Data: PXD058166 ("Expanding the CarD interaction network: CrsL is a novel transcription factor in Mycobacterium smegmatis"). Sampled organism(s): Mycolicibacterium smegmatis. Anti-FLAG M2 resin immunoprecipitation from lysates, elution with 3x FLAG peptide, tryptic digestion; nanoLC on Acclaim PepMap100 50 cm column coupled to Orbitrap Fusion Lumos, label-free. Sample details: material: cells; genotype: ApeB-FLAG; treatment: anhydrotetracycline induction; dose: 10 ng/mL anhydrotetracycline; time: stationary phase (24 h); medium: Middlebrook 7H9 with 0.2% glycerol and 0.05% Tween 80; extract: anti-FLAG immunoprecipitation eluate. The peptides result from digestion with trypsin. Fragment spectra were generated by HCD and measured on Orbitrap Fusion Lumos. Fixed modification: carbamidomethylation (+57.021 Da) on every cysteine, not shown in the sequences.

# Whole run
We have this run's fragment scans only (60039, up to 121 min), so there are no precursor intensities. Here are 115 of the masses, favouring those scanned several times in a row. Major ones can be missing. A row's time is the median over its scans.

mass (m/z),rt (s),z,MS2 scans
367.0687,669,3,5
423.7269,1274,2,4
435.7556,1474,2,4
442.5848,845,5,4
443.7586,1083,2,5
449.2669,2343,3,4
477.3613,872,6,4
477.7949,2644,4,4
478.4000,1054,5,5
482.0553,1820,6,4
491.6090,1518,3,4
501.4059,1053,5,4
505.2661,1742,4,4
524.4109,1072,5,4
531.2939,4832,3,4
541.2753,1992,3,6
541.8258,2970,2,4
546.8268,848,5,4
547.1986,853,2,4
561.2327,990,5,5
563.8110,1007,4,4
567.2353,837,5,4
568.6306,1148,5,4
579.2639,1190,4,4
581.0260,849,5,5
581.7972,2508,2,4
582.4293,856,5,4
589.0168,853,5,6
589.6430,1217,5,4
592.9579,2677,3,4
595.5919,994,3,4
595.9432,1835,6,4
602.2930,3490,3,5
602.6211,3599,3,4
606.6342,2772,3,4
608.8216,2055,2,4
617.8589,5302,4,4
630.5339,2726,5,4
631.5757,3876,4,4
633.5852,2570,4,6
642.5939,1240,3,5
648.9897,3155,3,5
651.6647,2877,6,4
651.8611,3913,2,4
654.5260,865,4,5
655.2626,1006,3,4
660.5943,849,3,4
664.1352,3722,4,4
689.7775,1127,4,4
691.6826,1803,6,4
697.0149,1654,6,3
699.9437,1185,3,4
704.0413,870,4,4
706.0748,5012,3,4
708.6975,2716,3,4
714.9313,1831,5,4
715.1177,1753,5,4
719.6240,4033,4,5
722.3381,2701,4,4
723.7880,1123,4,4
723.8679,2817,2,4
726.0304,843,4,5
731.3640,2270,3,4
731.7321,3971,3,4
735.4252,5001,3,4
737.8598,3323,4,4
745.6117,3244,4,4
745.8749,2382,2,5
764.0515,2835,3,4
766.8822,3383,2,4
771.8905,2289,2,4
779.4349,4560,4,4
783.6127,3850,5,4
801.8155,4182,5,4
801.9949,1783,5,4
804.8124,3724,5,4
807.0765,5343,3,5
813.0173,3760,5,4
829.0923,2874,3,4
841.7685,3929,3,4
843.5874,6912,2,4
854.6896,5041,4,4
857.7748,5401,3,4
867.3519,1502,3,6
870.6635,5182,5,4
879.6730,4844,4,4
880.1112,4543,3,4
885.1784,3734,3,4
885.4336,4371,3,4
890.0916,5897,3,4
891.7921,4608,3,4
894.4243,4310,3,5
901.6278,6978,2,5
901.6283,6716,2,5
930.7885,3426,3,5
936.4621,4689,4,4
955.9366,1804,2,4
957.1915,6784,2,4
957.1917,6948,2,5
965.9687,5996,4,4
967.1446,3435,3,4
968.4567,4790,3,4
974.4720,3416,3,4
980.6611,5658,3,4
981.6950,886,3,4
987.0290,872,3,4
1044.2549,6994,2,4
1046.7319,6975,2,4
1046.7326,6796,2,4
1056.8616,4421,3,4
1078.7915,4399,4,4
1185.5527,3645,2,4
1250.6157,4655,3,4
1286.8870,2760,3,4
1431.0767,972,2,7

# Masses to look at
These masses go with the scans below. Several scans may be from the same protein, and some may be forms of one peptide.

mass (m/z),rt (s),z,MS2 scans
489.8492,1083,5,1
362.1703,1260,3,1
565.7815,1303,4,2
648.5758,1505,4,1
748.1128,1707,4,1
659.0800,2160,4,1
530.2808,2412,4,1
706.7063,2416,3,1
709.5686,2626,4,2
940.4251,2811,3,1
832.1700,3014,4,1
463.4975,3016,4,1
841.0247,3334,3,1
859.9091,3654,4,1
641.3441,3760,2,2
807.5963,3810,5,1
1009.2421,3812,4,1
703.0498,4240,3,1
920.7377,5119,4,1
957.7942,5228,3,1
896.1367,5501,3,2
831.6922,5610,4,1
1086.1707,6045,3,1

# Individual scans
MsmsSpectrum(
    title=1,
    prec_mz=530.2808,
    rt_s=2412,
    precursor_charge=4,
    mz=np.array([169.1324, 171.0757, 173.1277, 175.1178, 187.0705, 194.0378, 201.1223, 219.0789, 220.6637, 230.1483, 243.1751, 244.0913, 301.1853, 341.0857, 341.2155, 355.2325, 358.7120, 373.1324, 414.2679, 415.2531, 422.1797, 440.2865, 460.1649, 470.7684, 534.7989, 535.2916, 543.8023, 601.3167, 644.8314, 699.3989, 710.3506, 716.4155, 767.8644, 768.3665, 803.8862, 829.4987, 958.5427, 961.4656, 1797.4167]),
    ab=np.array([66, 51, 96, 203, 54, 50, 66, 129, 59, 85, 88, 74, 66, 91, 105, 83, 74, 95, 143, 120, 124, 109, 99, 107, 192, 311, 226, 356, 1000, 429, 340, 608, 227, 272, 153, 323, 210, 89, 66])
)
Ranking:
1) TKALVADMSDQEIWNLKR - near certain
Source protein: Pyruvate dehydrogenase E1 component (aceE, A0R0B0)
Fragment ions: y1 at 175.1178; internal AD at 187.0705; internal MS at 219.0789; b2 at 230.1483; internal DQ at 244.0913; b3 at 301.1853; internal ALVA at 355.2325; y5^2+ at 358.7120; internal DQE at 373.1324; b4 at 414.2679; y6^2+ at 415.2531; internal SDQE at 460.1649; y7-18^2+ at 470.7684; y8-18^2+ at 534.7989; y8-17^2+ at 535.2916; y8^2+ at 543.8023; y9^2+ at 601.3167; y10^2+ at 644.8314; b7 at 699.3989; y11^2+ at 710.3506; y5 at 716.4155; y12^2+ at 767.8644; y12^2+ iso1 at 768.3665; y6 at 829.4987; y7 at 958.5427

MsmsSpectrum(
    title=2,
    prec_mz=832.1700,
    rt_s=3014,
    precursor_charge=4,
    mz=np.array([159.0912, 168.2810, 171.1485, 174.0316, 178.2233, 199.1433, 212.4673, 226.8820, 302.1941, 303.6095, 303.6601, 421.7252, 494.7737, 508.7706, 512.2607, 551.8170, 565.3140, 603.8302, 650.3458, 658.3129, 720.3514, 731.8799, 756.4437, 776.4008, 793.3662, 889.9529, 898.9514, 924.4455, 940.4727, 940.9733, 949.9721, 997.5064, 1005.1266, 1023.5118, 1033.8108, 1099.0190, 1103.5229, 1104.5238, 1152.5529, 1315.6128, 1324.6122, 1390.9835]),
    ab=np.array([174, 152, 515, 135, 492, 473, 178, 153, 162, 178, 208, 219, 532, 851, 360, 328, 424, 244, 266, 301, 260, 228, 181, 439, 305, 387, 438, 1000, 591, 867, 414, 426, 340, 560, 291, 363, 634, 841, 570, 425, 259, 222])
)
Ranking:
1) AQRPGVGVGGHISTYASSATLYEVGFNHFFR - very likely
Source protein: Pyruvate dehydrogenase E1 component (aceE, A0R0B0)
Fragment ions: y4^2+ at 303.6601; b11^2+ at 508.7706; y8^2+ at 512.2607; b12^2+ at 565.3140; b14-18^2+ at 650.3458; y10^2+ at 658.3129; y5 at 720.3514; b15-18^2+ at 731.8799; b16^2+ at 776.4008; b19-18^2+ at 889.9529; b19^2+ at 898.9514; y7 at 924.4455; b20-18^2+ at 940.4727; b20-18^2+ iso1 at 940.9733; b21-17^2+ at 997.5064; y8 at 1023.5118; y19^2+ at 1099.0190; y9 at 1152.5529; y10 at 1315.6128

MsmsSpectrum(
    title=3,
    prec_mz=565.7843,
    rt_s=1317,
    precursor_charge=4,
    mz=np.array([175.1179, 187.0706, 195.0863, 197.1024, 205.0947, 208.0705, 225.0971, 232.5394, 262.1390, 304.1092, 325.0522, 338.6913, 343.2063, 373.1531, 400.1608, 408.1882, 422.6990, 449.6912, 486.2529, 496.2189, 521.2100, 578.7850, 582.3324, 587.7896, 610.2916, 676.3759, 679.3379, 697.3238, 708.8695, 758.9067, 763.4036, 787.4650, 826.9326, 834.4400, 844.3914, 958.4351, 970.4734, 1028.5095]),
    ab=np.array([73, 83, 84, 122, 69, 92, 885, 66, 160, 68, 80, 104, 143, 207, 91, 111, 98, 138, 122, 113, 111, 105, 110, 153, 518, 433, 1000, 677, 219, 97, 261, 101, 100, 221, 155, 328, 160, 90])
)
Ranking:
1) SHPGGGDHVFIQGHASPGIYAR - very likely
Source protein: Pyruvate dehydrogenase E1 component (aceE, A0R0B0)
Fragment ions: y1 at 175.1179; internal GH at 195.0863; a2 at 197.1024; b2 at 225.0971; y6^2+ at 338.6913; b8^2+ at 373.1531; y9^2+ at 486.2529; b10^2+ at 496.2189; internal PGGGDH at 521.2100; y11^2+ at 578.7850; y6 at 676.3759; y20^3+ at 679.3379; y13^2+ at 708.8695; y7 at 763.4036; y15^2+ at 826.9326; y8 at 834.4400; y10 at 1028.5095

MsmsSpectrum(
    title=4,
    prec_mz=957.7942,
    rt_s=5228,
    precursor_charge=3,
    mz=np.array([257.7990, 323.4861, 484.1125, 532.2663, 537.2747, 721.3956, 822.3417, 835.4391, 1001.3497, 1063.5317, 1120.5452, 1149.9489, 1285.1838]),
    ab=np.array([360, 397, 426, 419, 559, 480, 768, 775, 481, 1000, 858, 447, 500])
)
Ranking:
1) LMPDFWEFPTVSMGLGPMNAIYQAR - toss-up
Source protein: Pyruvate dehydrogenase E1 component (aceE, A0R0B0), if the peptide is right
Fragment ions: y9^2+ at 532.2663; y4 at 537.2747; y6 at 721.3956; internal PDFWEF at 822.3417; y7 at 835.4391; y9 at 1063.5317; y10 at 1120.5452

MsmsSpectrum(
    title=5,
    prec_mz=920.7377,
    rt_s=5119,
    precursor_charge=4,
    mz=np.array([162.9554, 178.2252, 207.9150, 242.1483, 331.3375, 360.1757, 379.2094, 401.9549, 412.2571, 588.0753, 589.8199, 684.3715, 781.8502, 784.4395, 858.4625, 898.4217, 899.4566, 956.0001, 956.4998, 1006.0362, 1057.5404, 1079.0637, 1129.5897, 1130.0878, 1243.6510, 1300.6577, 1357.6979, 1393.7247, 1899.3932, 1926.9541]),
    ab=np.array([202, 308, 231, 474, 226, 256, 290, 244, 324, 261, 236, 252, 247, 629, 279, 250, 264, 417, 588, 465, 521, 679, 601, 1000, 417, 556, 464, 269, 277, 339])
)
Ranking:
1) GLIQVAANEALDNLTFVINCNLQRLDGPVRGNGK - toss-up
Source protein: Pyruvate dehydrogenase E1 component (aceE, A0R0B0), if the peptide is right
Fragment ions: internal VAA at 242.1483; b4 at 412.2571; y8 at 784.4395; y9 at 899.4566; y17^2+ at 956.0001; y17^2+ iso1 at 956.4998; y19^2+ at 1079.0637; y20^2+ at 1129.5897; y20^2+ iso1 at 1130.0878; y23^2+ at 1300.6577

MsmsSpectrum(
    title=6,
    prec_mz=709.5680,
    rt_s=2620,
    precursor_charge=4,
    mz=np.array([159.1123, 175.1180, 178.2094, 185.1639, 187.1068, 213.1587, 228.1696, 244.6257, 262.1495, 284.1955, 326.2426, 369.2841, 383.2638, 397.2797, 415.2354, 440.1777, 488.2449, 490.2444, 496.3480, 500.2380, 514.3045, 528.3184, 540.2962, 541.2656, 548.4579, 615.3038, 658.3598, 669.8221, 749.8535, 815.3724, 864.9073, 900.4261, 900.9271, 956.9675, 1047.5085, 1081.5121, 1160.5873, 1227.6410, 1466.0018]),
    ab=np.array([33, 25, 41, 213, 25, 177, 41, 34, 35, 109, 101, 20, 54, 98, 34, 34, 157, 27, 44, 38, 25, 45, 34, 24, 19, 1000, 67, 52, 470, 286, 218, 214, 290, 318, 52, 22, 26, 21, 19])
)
Ranking:
1) GIKDTSDQHVWAFLGDGEM[Oxidation]DEPESR - very likely
Source protein: Pyruvate dehydrogenase E1 component (aceE, A0R0B0)
Fragment ions: y1 at 175.1180; y4^2+ at 244.6257; y2 at 262.1495; y7^2+ at 440.1777; y4 at 488.2449; b10^2+ at 541.2656; b12^2+ at 669.8221; b10 at 1081.5121

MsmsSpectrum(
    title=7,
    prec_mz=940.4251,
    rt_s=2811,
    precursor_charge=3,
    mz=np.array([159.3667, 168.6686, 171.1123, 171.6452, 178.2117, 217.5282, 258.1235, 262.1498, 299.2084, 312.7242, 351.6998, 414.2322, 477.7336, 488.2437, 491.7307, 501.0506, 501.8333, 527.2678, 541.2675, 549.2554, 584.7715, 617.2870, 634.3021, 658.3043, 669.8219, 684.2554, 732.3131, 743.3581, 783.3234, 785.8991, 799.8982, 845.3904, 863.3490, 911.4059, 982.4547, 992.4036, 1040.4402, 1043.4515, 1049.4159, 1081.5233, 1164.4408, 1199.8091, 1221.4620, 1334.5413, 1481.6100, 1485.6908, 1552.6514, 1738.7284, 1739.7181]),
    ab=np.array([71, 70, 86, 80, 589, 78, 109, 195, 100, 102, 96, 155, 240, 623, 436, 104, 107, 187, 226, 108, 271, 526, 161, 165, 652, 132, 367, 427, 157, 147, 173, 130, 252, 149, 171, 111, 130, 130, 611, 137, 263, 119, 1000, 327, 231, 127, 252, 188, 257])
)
Compared with scan 6, this peptide measures about 15.99 Da lighter. The peaks in common include scan 6's b10, b10^2+, b12^2+, y2 and y4.
Ranking:
1) GIKDTSDQHVWAFLGDGEMDEPESR - near certain
Source protein: Pyruvate dehydrogenase E1 component (aceE, A0R0B0)
Fragment ions: b2 at 171.1123; internal WA at 258.1235; y2 at 262.1498; b3 at 299.2084; b4 at 414.2322; y4 at 488.2437; b9^2+ at 491.7307; b10^2+ at 541.2675; y5 at 617.2870; b11^2+ at 634.3021; b12^2+ at 669.8219; y6 at 732.3131; b13^2+ at 743.3581; b14^2+ at 799.8982; b8 at 845.3904; y7 at 863.3490; b9 at 982.4547; y8 at 992.4036; y18-17^2+ at 1043.4515; y9 at 1049.4159; b10 at 1081.5233; y10 at 1164.4408; y11 at 1221.4620; y12 at 1334.5413; y13 at 1481.6100; y14 at 1552.6514; y15 at 1738.7284; y15 iso1 at 1739.7181

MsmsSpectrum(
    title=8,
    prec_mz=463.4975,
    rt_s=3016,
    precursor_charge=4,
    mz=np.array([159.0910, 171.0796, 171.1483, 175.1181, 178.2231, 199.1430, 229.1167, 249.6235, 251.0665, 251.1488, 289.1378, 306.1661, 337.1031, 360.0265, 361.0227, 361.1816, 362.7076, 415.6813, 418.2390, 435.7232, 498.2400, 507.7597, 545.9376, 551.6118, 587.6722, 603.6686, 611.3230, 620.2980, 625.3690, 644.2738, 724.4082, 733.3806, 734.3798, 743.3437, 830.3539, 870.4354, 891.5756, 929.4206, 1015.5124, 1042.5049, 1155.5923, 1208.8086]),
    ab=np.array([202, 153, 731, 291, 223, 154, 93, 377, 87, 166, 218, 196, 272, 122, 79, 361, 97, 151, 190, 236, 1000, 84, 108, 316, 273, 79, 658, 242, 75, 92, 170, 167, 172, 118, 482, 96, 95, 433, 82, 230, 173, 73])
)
Ranking:
1) VVWGREWDVLLHADR - very likely
Source protein: Pyruvate dehydrogenase E1 component (aceE, A0R0B0)
Fragment ions: imm W at 159.0910; a2 at 171.1483; y1 at 175.1181; b2 at 199.1430; y4^2+ at 249.6235; internal LH at 251.1488; y5^2+ at 306.1661; y3 at 361.1816; y6^2+ at 362.7076; y4 at 498.2400; y13^3+ at 551.6118; y5 at 611.3230; y6 at 724.4082
Probable co-eluting peptide: IDDPILRVPQLAIHLSDDRK/5 at m/z 463.66, with b2 at 229.1167; y3 at 418.2390; y5 at 620.2980; y6 at 733.3806; y7 at 870.4354

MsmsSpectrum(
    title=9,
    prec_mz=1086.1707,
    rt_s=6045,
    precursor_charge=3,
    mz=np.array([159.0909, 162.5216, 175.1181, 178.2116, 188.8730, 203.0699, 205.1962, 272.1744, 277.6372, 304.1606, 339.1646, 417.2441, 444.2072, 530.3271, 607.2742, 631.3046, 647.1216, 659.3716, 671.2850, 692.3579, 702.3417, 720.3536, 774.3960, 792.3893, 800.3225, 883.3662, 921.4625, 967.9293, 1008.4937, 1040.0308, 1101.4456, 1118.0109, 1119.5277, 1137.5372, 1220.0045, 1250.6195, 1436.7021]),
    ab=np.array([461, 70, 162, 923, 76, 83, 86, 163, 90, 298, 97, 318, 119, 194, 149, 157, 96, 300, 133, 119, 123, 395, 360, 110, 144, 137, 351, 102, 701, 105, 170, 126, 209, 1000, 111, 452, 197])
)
Ranking:
1) EGVASYLPDIDTEETAEWLESFDELLER - near certain
Source protein: Pyruvate dehydrogenase E1 component (aceE, A0R0B0)
Fragment ions: imm W at 159.0909; y1 at 175.1181; y2 at 304.1606; b4-18 at 339.1646; y3 at 417.2441; b5 at 444.2072; y4 at 530.3271; b6 at 607.2742; y5 at 659.3716; internal PDIDTE at 671.2850; a7 at 692.3579; b7-18 at 702.3417; b7 at 720.3536; y6 at 774.3960; y7 at 921.4625; y8 at 1008.4937; y9-18 at 1119.5277; y9 at 1137.5372; y10 at 1250.6195; y11 at 1436.7021

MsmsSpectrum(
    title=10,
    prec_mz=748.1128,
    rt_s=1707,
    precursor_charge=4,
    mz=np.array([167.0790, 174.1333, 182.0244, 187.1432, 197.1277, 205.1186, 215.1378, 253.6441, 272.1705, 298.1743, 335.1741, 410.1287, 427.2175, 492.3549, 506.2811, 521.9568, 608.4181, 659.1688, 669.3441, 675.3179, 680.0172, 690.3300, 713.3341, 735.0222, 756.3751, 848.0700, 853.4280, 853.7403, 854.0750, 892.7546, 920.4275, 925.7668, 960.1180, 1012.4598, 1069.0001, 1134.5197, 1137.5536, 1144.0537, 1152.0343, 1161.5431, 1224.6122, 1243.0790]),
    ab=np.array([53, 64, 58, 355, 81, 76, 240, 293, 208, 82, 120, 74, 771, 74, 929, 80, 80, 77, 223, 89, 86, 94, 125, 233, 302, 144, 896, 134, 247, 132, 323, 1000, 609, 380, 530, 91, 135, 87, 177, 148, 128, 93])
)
Ranking:
1) LTTDQLDGFRQEHSHSGGGLPSYPHPR - very likely
Source protein: Pyruvate dehydrogenase E1 component (aceE, A0R0B0)
Fragment ions: a2 at 187.1432; b2-18 at 197.1277; y3^2+ at 205.1186; b2 at 215.1378; y4^2+ at 253.6441; y2 at 272.1705; b3-18 at 298.1743; y5^2+ at 335.1741; y7^2+ at 427.2175; y4 at 506.2811; y5 at 669.3441; y20^3+ at 735.0222; y6 at 756.3751; y7 at 853.4280; y23^3+ at 853.7403; y23^3+ iso1 at 854.0750; y25^3+ at 925.7668; b19^2+ at 1012.4598; b20^2+ at 1069.0001; b22-18^2+ at 1152.0343; y12 at 1224.6122

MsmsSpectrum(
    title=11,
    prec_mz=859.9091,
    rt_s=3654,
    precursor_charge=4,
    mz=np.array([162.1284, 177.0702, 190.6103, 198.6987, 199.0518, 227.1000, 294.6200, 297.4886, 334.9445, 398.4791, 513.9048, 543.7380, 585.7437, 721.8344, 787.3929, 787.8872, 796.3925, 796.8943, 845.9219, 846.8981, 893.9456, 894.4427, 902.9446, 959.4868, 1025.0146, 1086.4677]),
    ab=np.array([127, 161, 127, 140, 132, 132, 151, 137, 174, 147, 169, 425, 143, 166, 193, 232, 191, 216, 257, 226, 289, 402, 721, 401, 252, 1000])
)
Ranking:
1) EWDVLLHADRDGALVNLMNSTPDGDYQTYK - toss-up
Source protein: Pyruvate dehydrogenase E1 component (aceE, A0R0B0), if the peptide is right
Fragment ions: y9^2+ at 543.7380; y10-17^2+ at 585.7437; b14-18^2+ at 787.3929; b14-17^2+ at 787.8872; b14^2+ at 796.3925; b14^2+ iso1 at 796.8943; b15^2+ at 845.9219; b16-18^2+ at 893.9456; b16-17^2+ at 894.4427; b16^2+ at 902.9446; b17^2+ at 959.4868; b18^2+ at 1025.0146; y9 at 1086.4677

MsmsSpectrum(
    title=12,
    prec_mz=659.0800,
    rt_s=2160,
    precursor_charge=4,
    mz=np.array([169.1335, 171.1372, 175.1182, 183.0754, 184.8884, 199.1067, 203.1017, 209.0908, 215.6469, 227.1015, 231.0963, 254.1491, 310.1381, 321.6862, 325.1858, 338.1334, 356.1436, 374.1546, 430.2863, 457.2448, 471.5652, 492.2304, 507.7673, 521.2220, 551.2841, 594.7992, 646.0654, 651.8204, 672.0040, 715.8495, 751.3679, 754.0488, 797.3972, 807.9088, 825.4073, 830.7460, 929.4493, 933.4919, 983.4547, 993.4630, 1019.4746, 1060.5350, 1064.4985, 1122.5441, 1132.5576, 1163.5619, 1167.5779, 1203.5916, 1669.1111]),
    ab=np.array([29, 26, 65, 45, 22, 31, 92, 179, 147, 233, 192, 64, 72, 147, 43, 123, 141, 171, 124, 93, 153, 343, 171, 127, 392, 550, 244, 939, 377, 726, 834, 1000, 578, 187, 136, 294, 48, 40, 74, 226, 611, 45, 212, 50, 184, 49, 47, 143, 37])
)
Ranking:
1) [Acetyl]-TTEFVRQDLAQNSSTAAEPDRVR - near certain
Source protein: Pyruvate dehydrogenase E1 component (aceE, A0R0B0)
Fragment ions: y1 at 175.1182; internal TE-28 at 203.1017; y3^2+ at 215.6469; b2-18 at 227.1015; internal TE at 231.0963; y5^2+ at 321.6862; b3-18 at 356.1436; b3 at 374.1546; y3 at 430.2863; y8^2+ at 457.2448; y9^2+ at 507.7673; b4 at 521.2220; y10^2+ at 551.2841; y11^2+ at 594.7992; y12^2+ at 651.8204; y18^3+ at 672.0040; y13^2+ at 715.8495; y14^2+ at 751.3679; y20^3+ at 754.0488; y15^2+ at 807.9088; y22^3+ at 830.7460; y17^2+ at 929.4493; b8 at 1019.4746; b9 at 1132.5576; b10 at 1203.5916

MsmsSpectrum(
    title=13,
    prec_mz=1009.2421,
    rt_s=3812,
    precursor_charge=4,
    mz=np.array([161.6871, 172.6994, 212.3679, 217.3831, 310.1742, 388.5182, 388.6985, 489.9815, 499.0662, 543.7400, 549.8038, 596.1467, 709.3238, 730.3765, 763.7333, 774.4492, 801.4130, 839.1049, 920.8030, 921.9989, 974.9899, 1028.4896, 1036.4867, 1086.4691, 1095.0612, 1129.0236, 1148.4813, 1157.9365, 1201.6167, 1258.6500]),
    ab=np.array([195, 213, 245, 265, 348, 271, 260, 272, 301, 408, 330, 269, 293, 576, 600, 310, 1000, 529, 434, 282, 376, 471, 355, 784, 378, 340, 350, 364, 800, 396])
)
Ranking:
1) VVWGREWDVLLHADRDGALVNLMNSTPDGDYQTYK - toss-up
Source protein: Pyruvate dehydrogenase E1 component (aceE, A0R0B0), if the peptide is right
Fragment ions: y2 at 310.1742; y9^2+ at 543.7400; b19^3+ at 730.3765; b21^3+ at 801.4130; b22^3+ at 839.1049; b24^3+ at 920.8030; b8 at 1028.4896; y9 at 1086.4691; b19^2+ at 1095.0612; b21^2+ at 1201.6167

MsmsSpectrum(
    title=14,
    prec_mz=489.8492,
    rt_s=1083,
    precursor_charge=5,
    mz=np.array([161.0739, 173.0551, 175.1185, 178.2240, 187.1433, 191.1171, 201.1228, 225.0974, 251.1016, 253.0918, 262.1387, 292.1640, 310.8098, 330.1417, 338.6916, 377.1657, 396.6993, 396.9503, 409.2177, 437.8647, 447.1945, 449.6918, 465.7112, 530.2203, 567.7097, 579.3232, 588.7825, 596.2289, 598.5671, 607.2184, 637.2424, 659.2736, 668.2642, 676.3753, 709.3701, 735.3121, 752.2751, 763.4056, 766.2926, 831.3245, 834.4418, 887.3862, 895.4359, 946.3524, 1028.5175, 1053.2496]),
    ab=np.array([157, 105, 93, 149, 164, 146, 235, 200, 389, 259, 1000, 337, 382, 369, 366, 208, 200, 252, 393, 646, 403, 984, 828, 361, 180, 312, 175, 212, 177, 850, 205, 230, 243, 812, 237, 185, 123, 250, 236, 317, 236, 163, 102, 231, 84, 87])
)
Compared with scan 3, this peptide measures about 185.10 Da heavier. The peaks in common include scan 3's y1, y6, y6^2+, y7, y8 and y10. Shifted by that mass, divided by the ion's charge: scan 3's b8^2+ to 465.7112 (b10^2+ here), b10^2+ to 588.7825 (b12^2+ here).
Ranking:
1) GKSHPGGGDHVFIQGHASPGIYAR - very likely
Source protein: Pyruvate dehydrogenase E1 component (aceE, A0R0B0)
Fragment ions: y1 at 175.1185; b10^3+ at 310.8098; y6^2+ at 338.6916; y3 at 409.2177; b10^2+ at 465.7112; y5 at 579.3232; b12^2+ at 588.7825; y6 at 676.3753; y7 at 763.4056; y8 at 834.4418; y10 at 1028.5175

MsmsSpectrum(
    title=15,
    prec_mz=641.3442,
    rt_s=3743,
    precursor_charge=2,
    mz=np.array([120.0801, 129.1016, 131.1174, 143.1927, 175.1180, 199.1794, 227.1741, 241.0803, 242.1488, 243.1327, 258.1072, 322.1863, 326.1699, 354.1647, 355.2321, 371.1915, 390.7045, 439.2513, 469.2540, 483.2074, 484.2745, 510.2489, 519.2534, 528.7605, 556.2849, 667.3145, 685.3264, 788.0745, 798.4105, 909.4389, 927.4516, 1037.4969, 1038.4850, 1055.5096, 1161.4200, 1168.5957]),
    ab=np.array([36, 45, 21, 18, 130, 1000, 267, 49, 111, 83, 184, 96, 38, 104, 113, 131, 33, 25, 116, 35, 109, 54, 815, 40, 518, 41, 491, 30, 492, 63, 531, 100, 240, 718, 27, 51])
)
Ranking:
1) IIQELESFFR - near certain
Source protein: Pyruvate dehydrogenase E1 component (aceE, A0R0B0)
Fragment ions: imm F at 120.0801; y1 at 175.1180; a2 at 199.1794; b2 at 227.1741; internal IQ at 242.1488; internal EL at 243.1327; internal QE at 258.1072; y2 at 322.1863; b3 at 355.2321; internal IQE at 371.1915; y6-18^2+ at 390.7045; y3 at 469.2540; b4 at 484.2745; y8-18^2+ at 519.2534; y4 at 556.2849; y5-18 at 667.3145; y5 at 685.3264; y6 at 798.4105; y7-18 at 909.4389; y7 at 927.4516; y8-18 at 1037.4969; y8-17 at 1038.4850; y8 at 1055.5096; y9 at 1168.5957

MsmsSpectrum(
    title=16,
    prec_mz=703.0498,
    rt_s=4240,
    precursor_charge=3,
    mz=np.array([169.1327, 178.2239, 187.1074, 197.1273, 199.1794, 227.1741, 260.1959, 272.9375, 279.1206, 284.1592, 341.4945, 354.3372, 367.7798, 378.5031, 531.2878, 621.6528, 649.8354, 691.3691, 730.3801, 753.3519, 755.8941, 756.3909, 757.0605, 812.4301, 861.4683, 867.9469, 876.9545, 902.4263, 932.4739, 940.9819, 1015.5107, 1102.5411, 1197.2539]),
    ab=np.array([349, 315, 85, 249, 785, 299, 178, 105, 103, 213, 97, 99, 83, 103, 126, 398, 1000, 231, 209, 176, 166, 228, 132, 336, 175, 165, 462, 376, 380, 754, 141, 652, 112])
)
Ranking:
1) IIQELESFFRGAGWNVIK - very likely
Source protein: Pyruvate dehydrogenase E1 component (aceE, A0R0B0)
Fragment ions: a2 at 199.1794; b2 at 227.1741; y2 at 260.1959; y12^2+ at 691.3691; y13^2+ at 755.8941; y13^2+ iso1 at 756.3909; y14^2+ at 812.4301; y15-18^2+ at 867.9469; y15^2+ at 876.9545; y16-17^2+ at 932.4739; y16^2+ at 940.9819

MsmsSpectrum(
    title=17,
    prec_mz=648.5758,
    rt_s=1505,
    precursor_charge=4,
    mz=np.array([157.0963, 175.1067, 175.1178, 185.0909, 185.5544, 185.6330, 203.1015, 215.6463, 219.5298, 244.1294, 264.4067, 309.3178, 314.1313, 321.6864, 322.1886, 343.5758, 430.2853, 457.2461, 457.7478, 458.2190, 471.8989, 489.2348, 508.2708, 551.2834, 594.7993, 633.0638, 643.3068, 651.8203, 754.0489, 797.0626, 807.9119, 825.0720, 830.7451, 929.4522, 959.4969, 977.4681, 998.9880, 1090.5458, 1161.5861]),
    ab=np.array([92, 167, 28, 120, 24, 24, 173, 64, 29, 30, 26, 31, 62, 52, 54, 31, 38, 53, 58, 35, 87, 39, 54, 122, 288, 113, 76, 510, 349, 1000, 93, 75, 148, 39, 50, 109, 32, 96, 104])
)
Compared with scan 12, this peptide measures about 42.02 Da lighter. The peaks in common include that scan's y8^2+, y10^2+, y11^2+, y12^2+, y15^2+, y17^2+, y20^3+ and y22^3+. Moved by the same mass: scan 12's b8 to 977.4681, b9 to 1090.5458, b10 to 1161.5861.
Ranking:
1) TTEFVRQDLAQNSSTAAEPDRVR - near certain
Source protein: Pyruvate dehydrogenase E1 component (aceE, A0R0B0)
Fragment ions: a2 at 175.1067; y1 at 175.1178; b2-18 at 185.0909; b2 at 203.1015; y3^2+ at 215.6463; internal TAA at 244.1294; b3-18 at 314.1313; y5^2+ at 321.6864; y3 at 430.2853; y8^2+ at 457.2461; y8^2+ iso1 at 457.7478; b8^2+ at 489.2348; y10^2+ at 551.2834; y11^2+ at 594.7993; y12-17^2+ at 643.3068; y12^2+ at 651.8203; y20^3+ at 754.0489; y21^3+ at 797.0626; y15^2+ at 807.9119; y22^3+ at 830.7451; y17^2+ at 929.4522; b8 at 977.4681; y18-17^2+ at 998.9880; b9 at 1090.5458; b10 at 1161.5861

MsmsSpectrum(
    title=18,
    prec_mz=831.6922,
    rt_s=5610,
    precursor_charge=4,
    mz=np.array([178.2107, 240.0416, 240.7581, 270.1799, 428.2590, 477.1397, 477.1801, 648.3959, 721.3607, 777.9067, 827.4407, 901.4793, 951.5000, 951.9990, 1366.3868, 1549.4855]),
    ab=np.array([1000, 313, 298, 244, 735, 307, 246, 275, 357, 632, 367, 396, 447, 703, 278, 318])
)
Ranking:
1) GLIQVAANEALDNLTFVINCNLQRLDGPVR - toss-up
Source protein: Pyruvate dehydrogenase E1 component (aceE, A0R0B0), if the peptide is right
Fragment ions: y4 at 428.2590; y12^2+ at 721.3607; y13^2+ at 777.9067; y14^2+ at 827.4407; y16^2+ at 951.5000; y16^2+ iso1 at 951.9990

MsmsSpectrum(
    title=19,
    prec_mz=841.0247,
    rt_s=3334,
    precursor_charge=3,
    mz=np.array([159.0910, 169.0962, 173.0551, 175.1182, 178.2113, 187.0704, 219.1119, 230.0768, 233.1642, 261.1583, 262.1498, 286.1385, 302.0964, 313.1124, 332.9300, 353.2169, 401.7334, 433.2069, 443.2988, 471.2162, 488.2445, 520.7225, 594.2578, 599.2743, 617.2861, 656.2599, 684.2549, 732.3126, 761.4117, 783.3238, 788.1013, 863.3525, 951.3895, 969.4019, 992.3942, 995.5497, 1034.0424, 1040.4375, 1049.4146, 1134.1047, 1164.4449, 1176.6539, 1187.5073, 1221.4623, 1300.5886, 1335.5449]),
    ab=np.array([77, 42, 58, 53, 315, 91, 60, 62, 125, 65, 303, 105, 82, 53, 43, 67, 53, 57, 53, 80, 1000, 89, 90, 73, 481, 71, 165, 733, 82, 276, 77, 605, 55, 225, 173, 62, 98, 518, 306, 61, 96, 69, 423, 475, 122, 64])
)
Compared with scan 7, the neutral mass is about 298.20 Da lighter. The peaks in common include that scan's y4, y5, y6, y7, y8, y9, y10 and y11. Shifted by that mass, divided by the ion's charge: scan 7's b9 to 684.2549 (b6 here), b10 to 783.3238 (b7 here), b12^2+ to 520.7225 (b9^2+ here), b13^2+ to 594.2578 (b10^2+ here).
Ranking:
1) DTSDQHVWAFLGDGEMDEPESR - near certain
Source protein: Pyruvate dehydrogenase E1 component (aceE, A0R0B0)
Fragment ions: imm W at 159.0910; internal GD at 173.0551; y1 at 175.1182; internal GE at 187.0704; internal AF at 219.1119; internal GDG at 230.0768; internal FL-28 at 233.1642; internal FL at 261.1583; y2 at 262.1498; internal LGD at 286.1385; internal DGE at 302.0964; internal FLGD at 433.2069; y4-17 at 471.2162; y4 at 488.2445; b9^2+ at 520.7225; b10^2+ at 594.2578; y5-18 at 599.2743; y5 at 617.2861; a6 at 656.2599; b6 at 684.2549; y6 at 732.3126; b7 at 783.3238; y7 at 863.3525; b8-18 at 951.3895; b8 at 969.4019; y8 at 992.3942; b9 at 1040.4375; y9 at 1049.4146; y10 at 1164.4449; b10 at 1187.5073; y11 at 1221.4623; b11 at 1300.5886

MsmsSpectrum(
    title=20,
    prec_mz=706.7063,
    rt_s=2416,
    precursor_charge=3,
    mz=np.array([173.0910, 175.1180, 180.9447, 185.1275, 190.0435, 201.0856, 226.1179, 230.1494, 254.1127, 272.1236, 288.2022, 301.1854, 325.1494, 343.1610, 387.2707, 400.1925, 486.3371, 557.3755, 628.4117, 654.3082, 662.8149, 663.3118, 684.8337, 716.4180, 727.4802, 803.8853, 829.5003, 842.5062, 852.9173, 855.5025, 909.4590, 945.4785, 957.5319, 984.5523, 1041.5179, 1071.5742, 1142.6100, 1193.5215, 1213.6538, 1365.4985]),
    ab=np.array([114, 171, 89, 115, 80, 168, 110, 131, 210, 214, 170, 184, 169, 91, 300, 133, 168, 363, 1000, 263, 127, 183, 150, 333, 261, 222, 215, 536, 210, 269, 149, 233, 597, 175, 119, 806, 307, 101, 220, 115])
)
The same neutral mass as scan 1, at another charge and at about the same time. The peaks in common include that scan's b2, b3, y1, y5 and y6.
Ranking:
1) TKALVADMSDQEIWNLKR - very likely
Source protein: Pyruvate dehydrogenase E1 component (aceE, A0R0B0)
Fragment ions: y1 at 175.1180; b2 at 230.1494; b3 at 301.1854; y5 at 716.4180; y6 at 829.5003; y14^2+ at 852.9173; y15^2+ at 909.4590
Probable co-eluting peptide: EAAANDDVAAVVLR/2 at m/z 707.37, with b2 at 201.0856; b3 at 272.1236; y2 at 288.2022; b4 at 343.1610; y3 at 387.2707; y4 at 486.3371; y5 at 557.3755; y6 at 628.4117; y7 at 727.4802; y8 at 842.5062; y9 at 957.5319; y10 at 1071.5742; y11 at 1142.6100; y12 at 1213.6538

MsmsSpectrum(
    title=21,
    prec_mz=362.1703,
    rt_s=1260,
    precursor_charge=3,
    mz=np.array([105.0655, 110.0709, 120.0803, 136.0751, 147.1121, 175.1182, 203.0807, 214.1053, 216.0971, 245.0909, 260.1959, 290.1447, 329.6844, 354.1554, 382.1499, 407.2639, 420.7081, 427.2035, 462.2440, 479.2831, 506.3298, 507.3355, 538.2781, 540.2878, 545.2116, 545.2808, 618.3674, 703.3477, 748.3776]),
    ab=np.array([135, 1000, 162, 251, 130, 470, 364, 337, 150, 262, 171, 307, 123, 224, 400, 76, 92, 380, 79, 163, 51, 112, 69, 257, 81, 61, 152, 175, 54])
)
Ranking:
1) FN[Ammonia-loss]HYLHDR - likely
Source protein: Pyruvate dehydrogenase E1 component (aceE, A0R0B0), if the peptide is right
Fragment ions: imm H at 110.0709; imm F at 120.0803; imm Y at 136.0751; y1 at 175.1182; y3^2+ at 214.1053; b2 at 245.0909; y2 at 290.1447; a3 at 354.1554; b3 at 382.1499; y6^2+ at 420.7081; y3 at 427.2035; y4 at 540.2878; b4 at 545.2116; y5 at 703.3477

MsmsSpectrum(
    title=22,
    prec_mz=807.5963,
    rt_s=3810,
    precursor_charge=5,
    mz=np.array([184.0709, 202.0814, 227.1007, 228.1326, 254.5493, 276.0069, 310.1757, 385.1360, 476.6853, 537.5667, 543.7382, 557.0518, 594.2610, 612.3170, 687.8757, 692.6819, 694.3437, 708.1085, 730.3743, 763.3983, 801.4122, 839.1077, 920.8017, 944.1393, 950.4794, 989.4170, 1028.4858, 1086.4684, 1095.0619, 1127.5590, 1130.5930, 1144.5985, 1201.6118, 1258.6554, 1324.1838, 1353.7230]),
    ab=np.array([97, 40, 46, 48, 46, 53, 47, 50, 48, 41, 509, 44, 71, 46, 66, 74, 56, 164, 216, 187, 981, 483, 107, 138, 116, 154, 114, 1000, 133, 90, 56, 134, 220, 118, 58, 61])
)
Ranking:
1) VVWGREWDVLLHADRDGALVNLMNSTPDGDYQTYK - very likely
Source protein: Pyruvate dehydrogenase E1 component (aceE, A0R0B0)
Fragment ions: internal NS-18 at 184.0709; internal NS at 202.0814; internal NL at 228.1326; y2 at 310.1757; internal PDGD at 385.1360; y9^2+ at 543.7382; y10^2+ at 594.2610; b10-17^2+ at 612.3170; b18^3+ at 692.6819; b19^3+ at 730.3743; b20^3+ at 763.3983; b21^3+ at 801.4122; b22^3+ at 839.1077; b24^3+ at 920.8017; y8 at 989.4170; b8 at 1028.4858; y9 at 1086.4684; b19^2+ at 1095.0619; b9 at 1127.5590; b20^2+ at 1144.5985; b21^2+ at 1201.6118; b11 at 1353.7230

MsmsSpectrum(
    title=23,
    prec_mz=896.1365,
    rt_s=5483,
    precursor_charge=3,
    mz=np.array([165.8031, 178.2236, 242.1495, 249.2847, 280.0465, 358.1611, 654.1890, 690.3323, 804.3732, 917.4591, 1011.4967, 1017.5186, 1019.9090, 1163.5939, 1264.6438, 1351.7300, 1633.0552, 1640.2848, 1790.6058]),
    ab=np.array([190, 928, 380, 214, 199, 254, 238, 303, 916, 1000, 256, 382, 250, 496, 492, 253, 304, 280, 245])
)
Ranking:
1) GLIQVAANEALDNLTFVINCNLQR - very likely
Source protein: Pyruvate dehydrogenase E1 component (aceE, A0R0B0)
Fragment ions: internal IQ at 242.1495; y5 at 690.3323; y6 at 804.3732; y7 at 917.4591; y9 at 1163.5939; y10 at 1264.6438

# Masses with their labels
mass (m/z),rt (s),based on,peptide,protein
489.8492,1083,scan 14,GKSHPGGGDHVFIQGHASPGIYAR,aceE
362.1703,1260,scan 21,FN[Ammonia-loss]HYLHDR (uncertain),"aceE, if the peptide is right"
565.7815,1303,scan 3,SHPGGGDHVFIQGHASPGIYAR,aceE
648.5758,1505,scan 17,TTEFVRQDLAQNSSTAAEPDRVR,aceE
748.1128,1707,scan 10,LTTDQLDGFRQEHSHSGGGLPSYPHPR,aceE
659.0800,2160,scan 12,[Acetyl]-TTEFVRQDLAQNSSTAAEPDRVR,aceE
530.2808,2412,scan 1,TKALVADMSDQEIWNLKR,aceE
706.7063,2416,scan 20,TKALVADMSDQEIWNLKR,aceE
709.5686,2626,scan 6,GIKDTSDQHVWAFLGDGEM[Oxidation]DEPESR,aceE
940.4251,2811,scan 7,GIKDTSDQHVWAFLGDGEMDEPESR,aceE
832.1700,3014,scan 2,AQRPGVGVGGHISTYASSATLYEVGFNHFFR,aceE
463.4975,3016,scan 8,VVWGREWDVLLHADR,aceE
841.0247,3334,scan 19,DTSDQHVWAFLGDGEMDEPESR,aceE
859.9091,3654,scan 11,EWDVLLHADRDGALVNLMNSTPDGDYQTYK (uncertain),"aceE, if the peptide is right"
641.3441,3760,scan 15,IIQELESFFR,aceE
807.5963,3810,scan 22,VVWGREWDVLLHADRDGALVNLMNSTPDGDYQTYK,aceE
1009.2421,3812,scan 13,VVWGREWDVLLHADRDGALVNLMNSTPDGDYQTYK (uncertain),"aceE, if the peptide is right"
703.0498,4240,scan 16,IIQELESFFRGAGWNVIK,aceE
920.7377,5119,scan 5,GLIQVAANEALDNLTFVINCNLQRLDGPVRGNGK (uncertain),"aceE, if the peptide is right"
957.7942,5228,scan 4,LMPDFWEFPTVSMGLGPMNAIYQAR (uncertain),"aceE, if the peptide is right"
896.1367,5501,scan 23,GLIQVAANEALDNLTFVINCNLQR,aceE
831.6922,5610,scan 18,GLIQVAANEALDNLTFVINCNLQRLDGPVR (uncertain),"aceE, if the peptide is right"
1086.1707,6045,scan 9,EGVASYLPDIDTEETAEWLESFDELLER,aceE

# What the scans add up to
- Scans 1, 2, 3, 6, 7, 8, 9, 10, 12, 14, 15, 16, 17, 19, 20, 22 and 23: 14 peptides of Pyruvate dehydrogenase E1 component (aceE, A0R0B0). These scans cover residues 2-24, 28-55, 124-178, 185-211, 245-293, 304-356 and 374-391 of its 929 residues. Scans 4, 5, 11, 13, 18 and 21 may belong here too.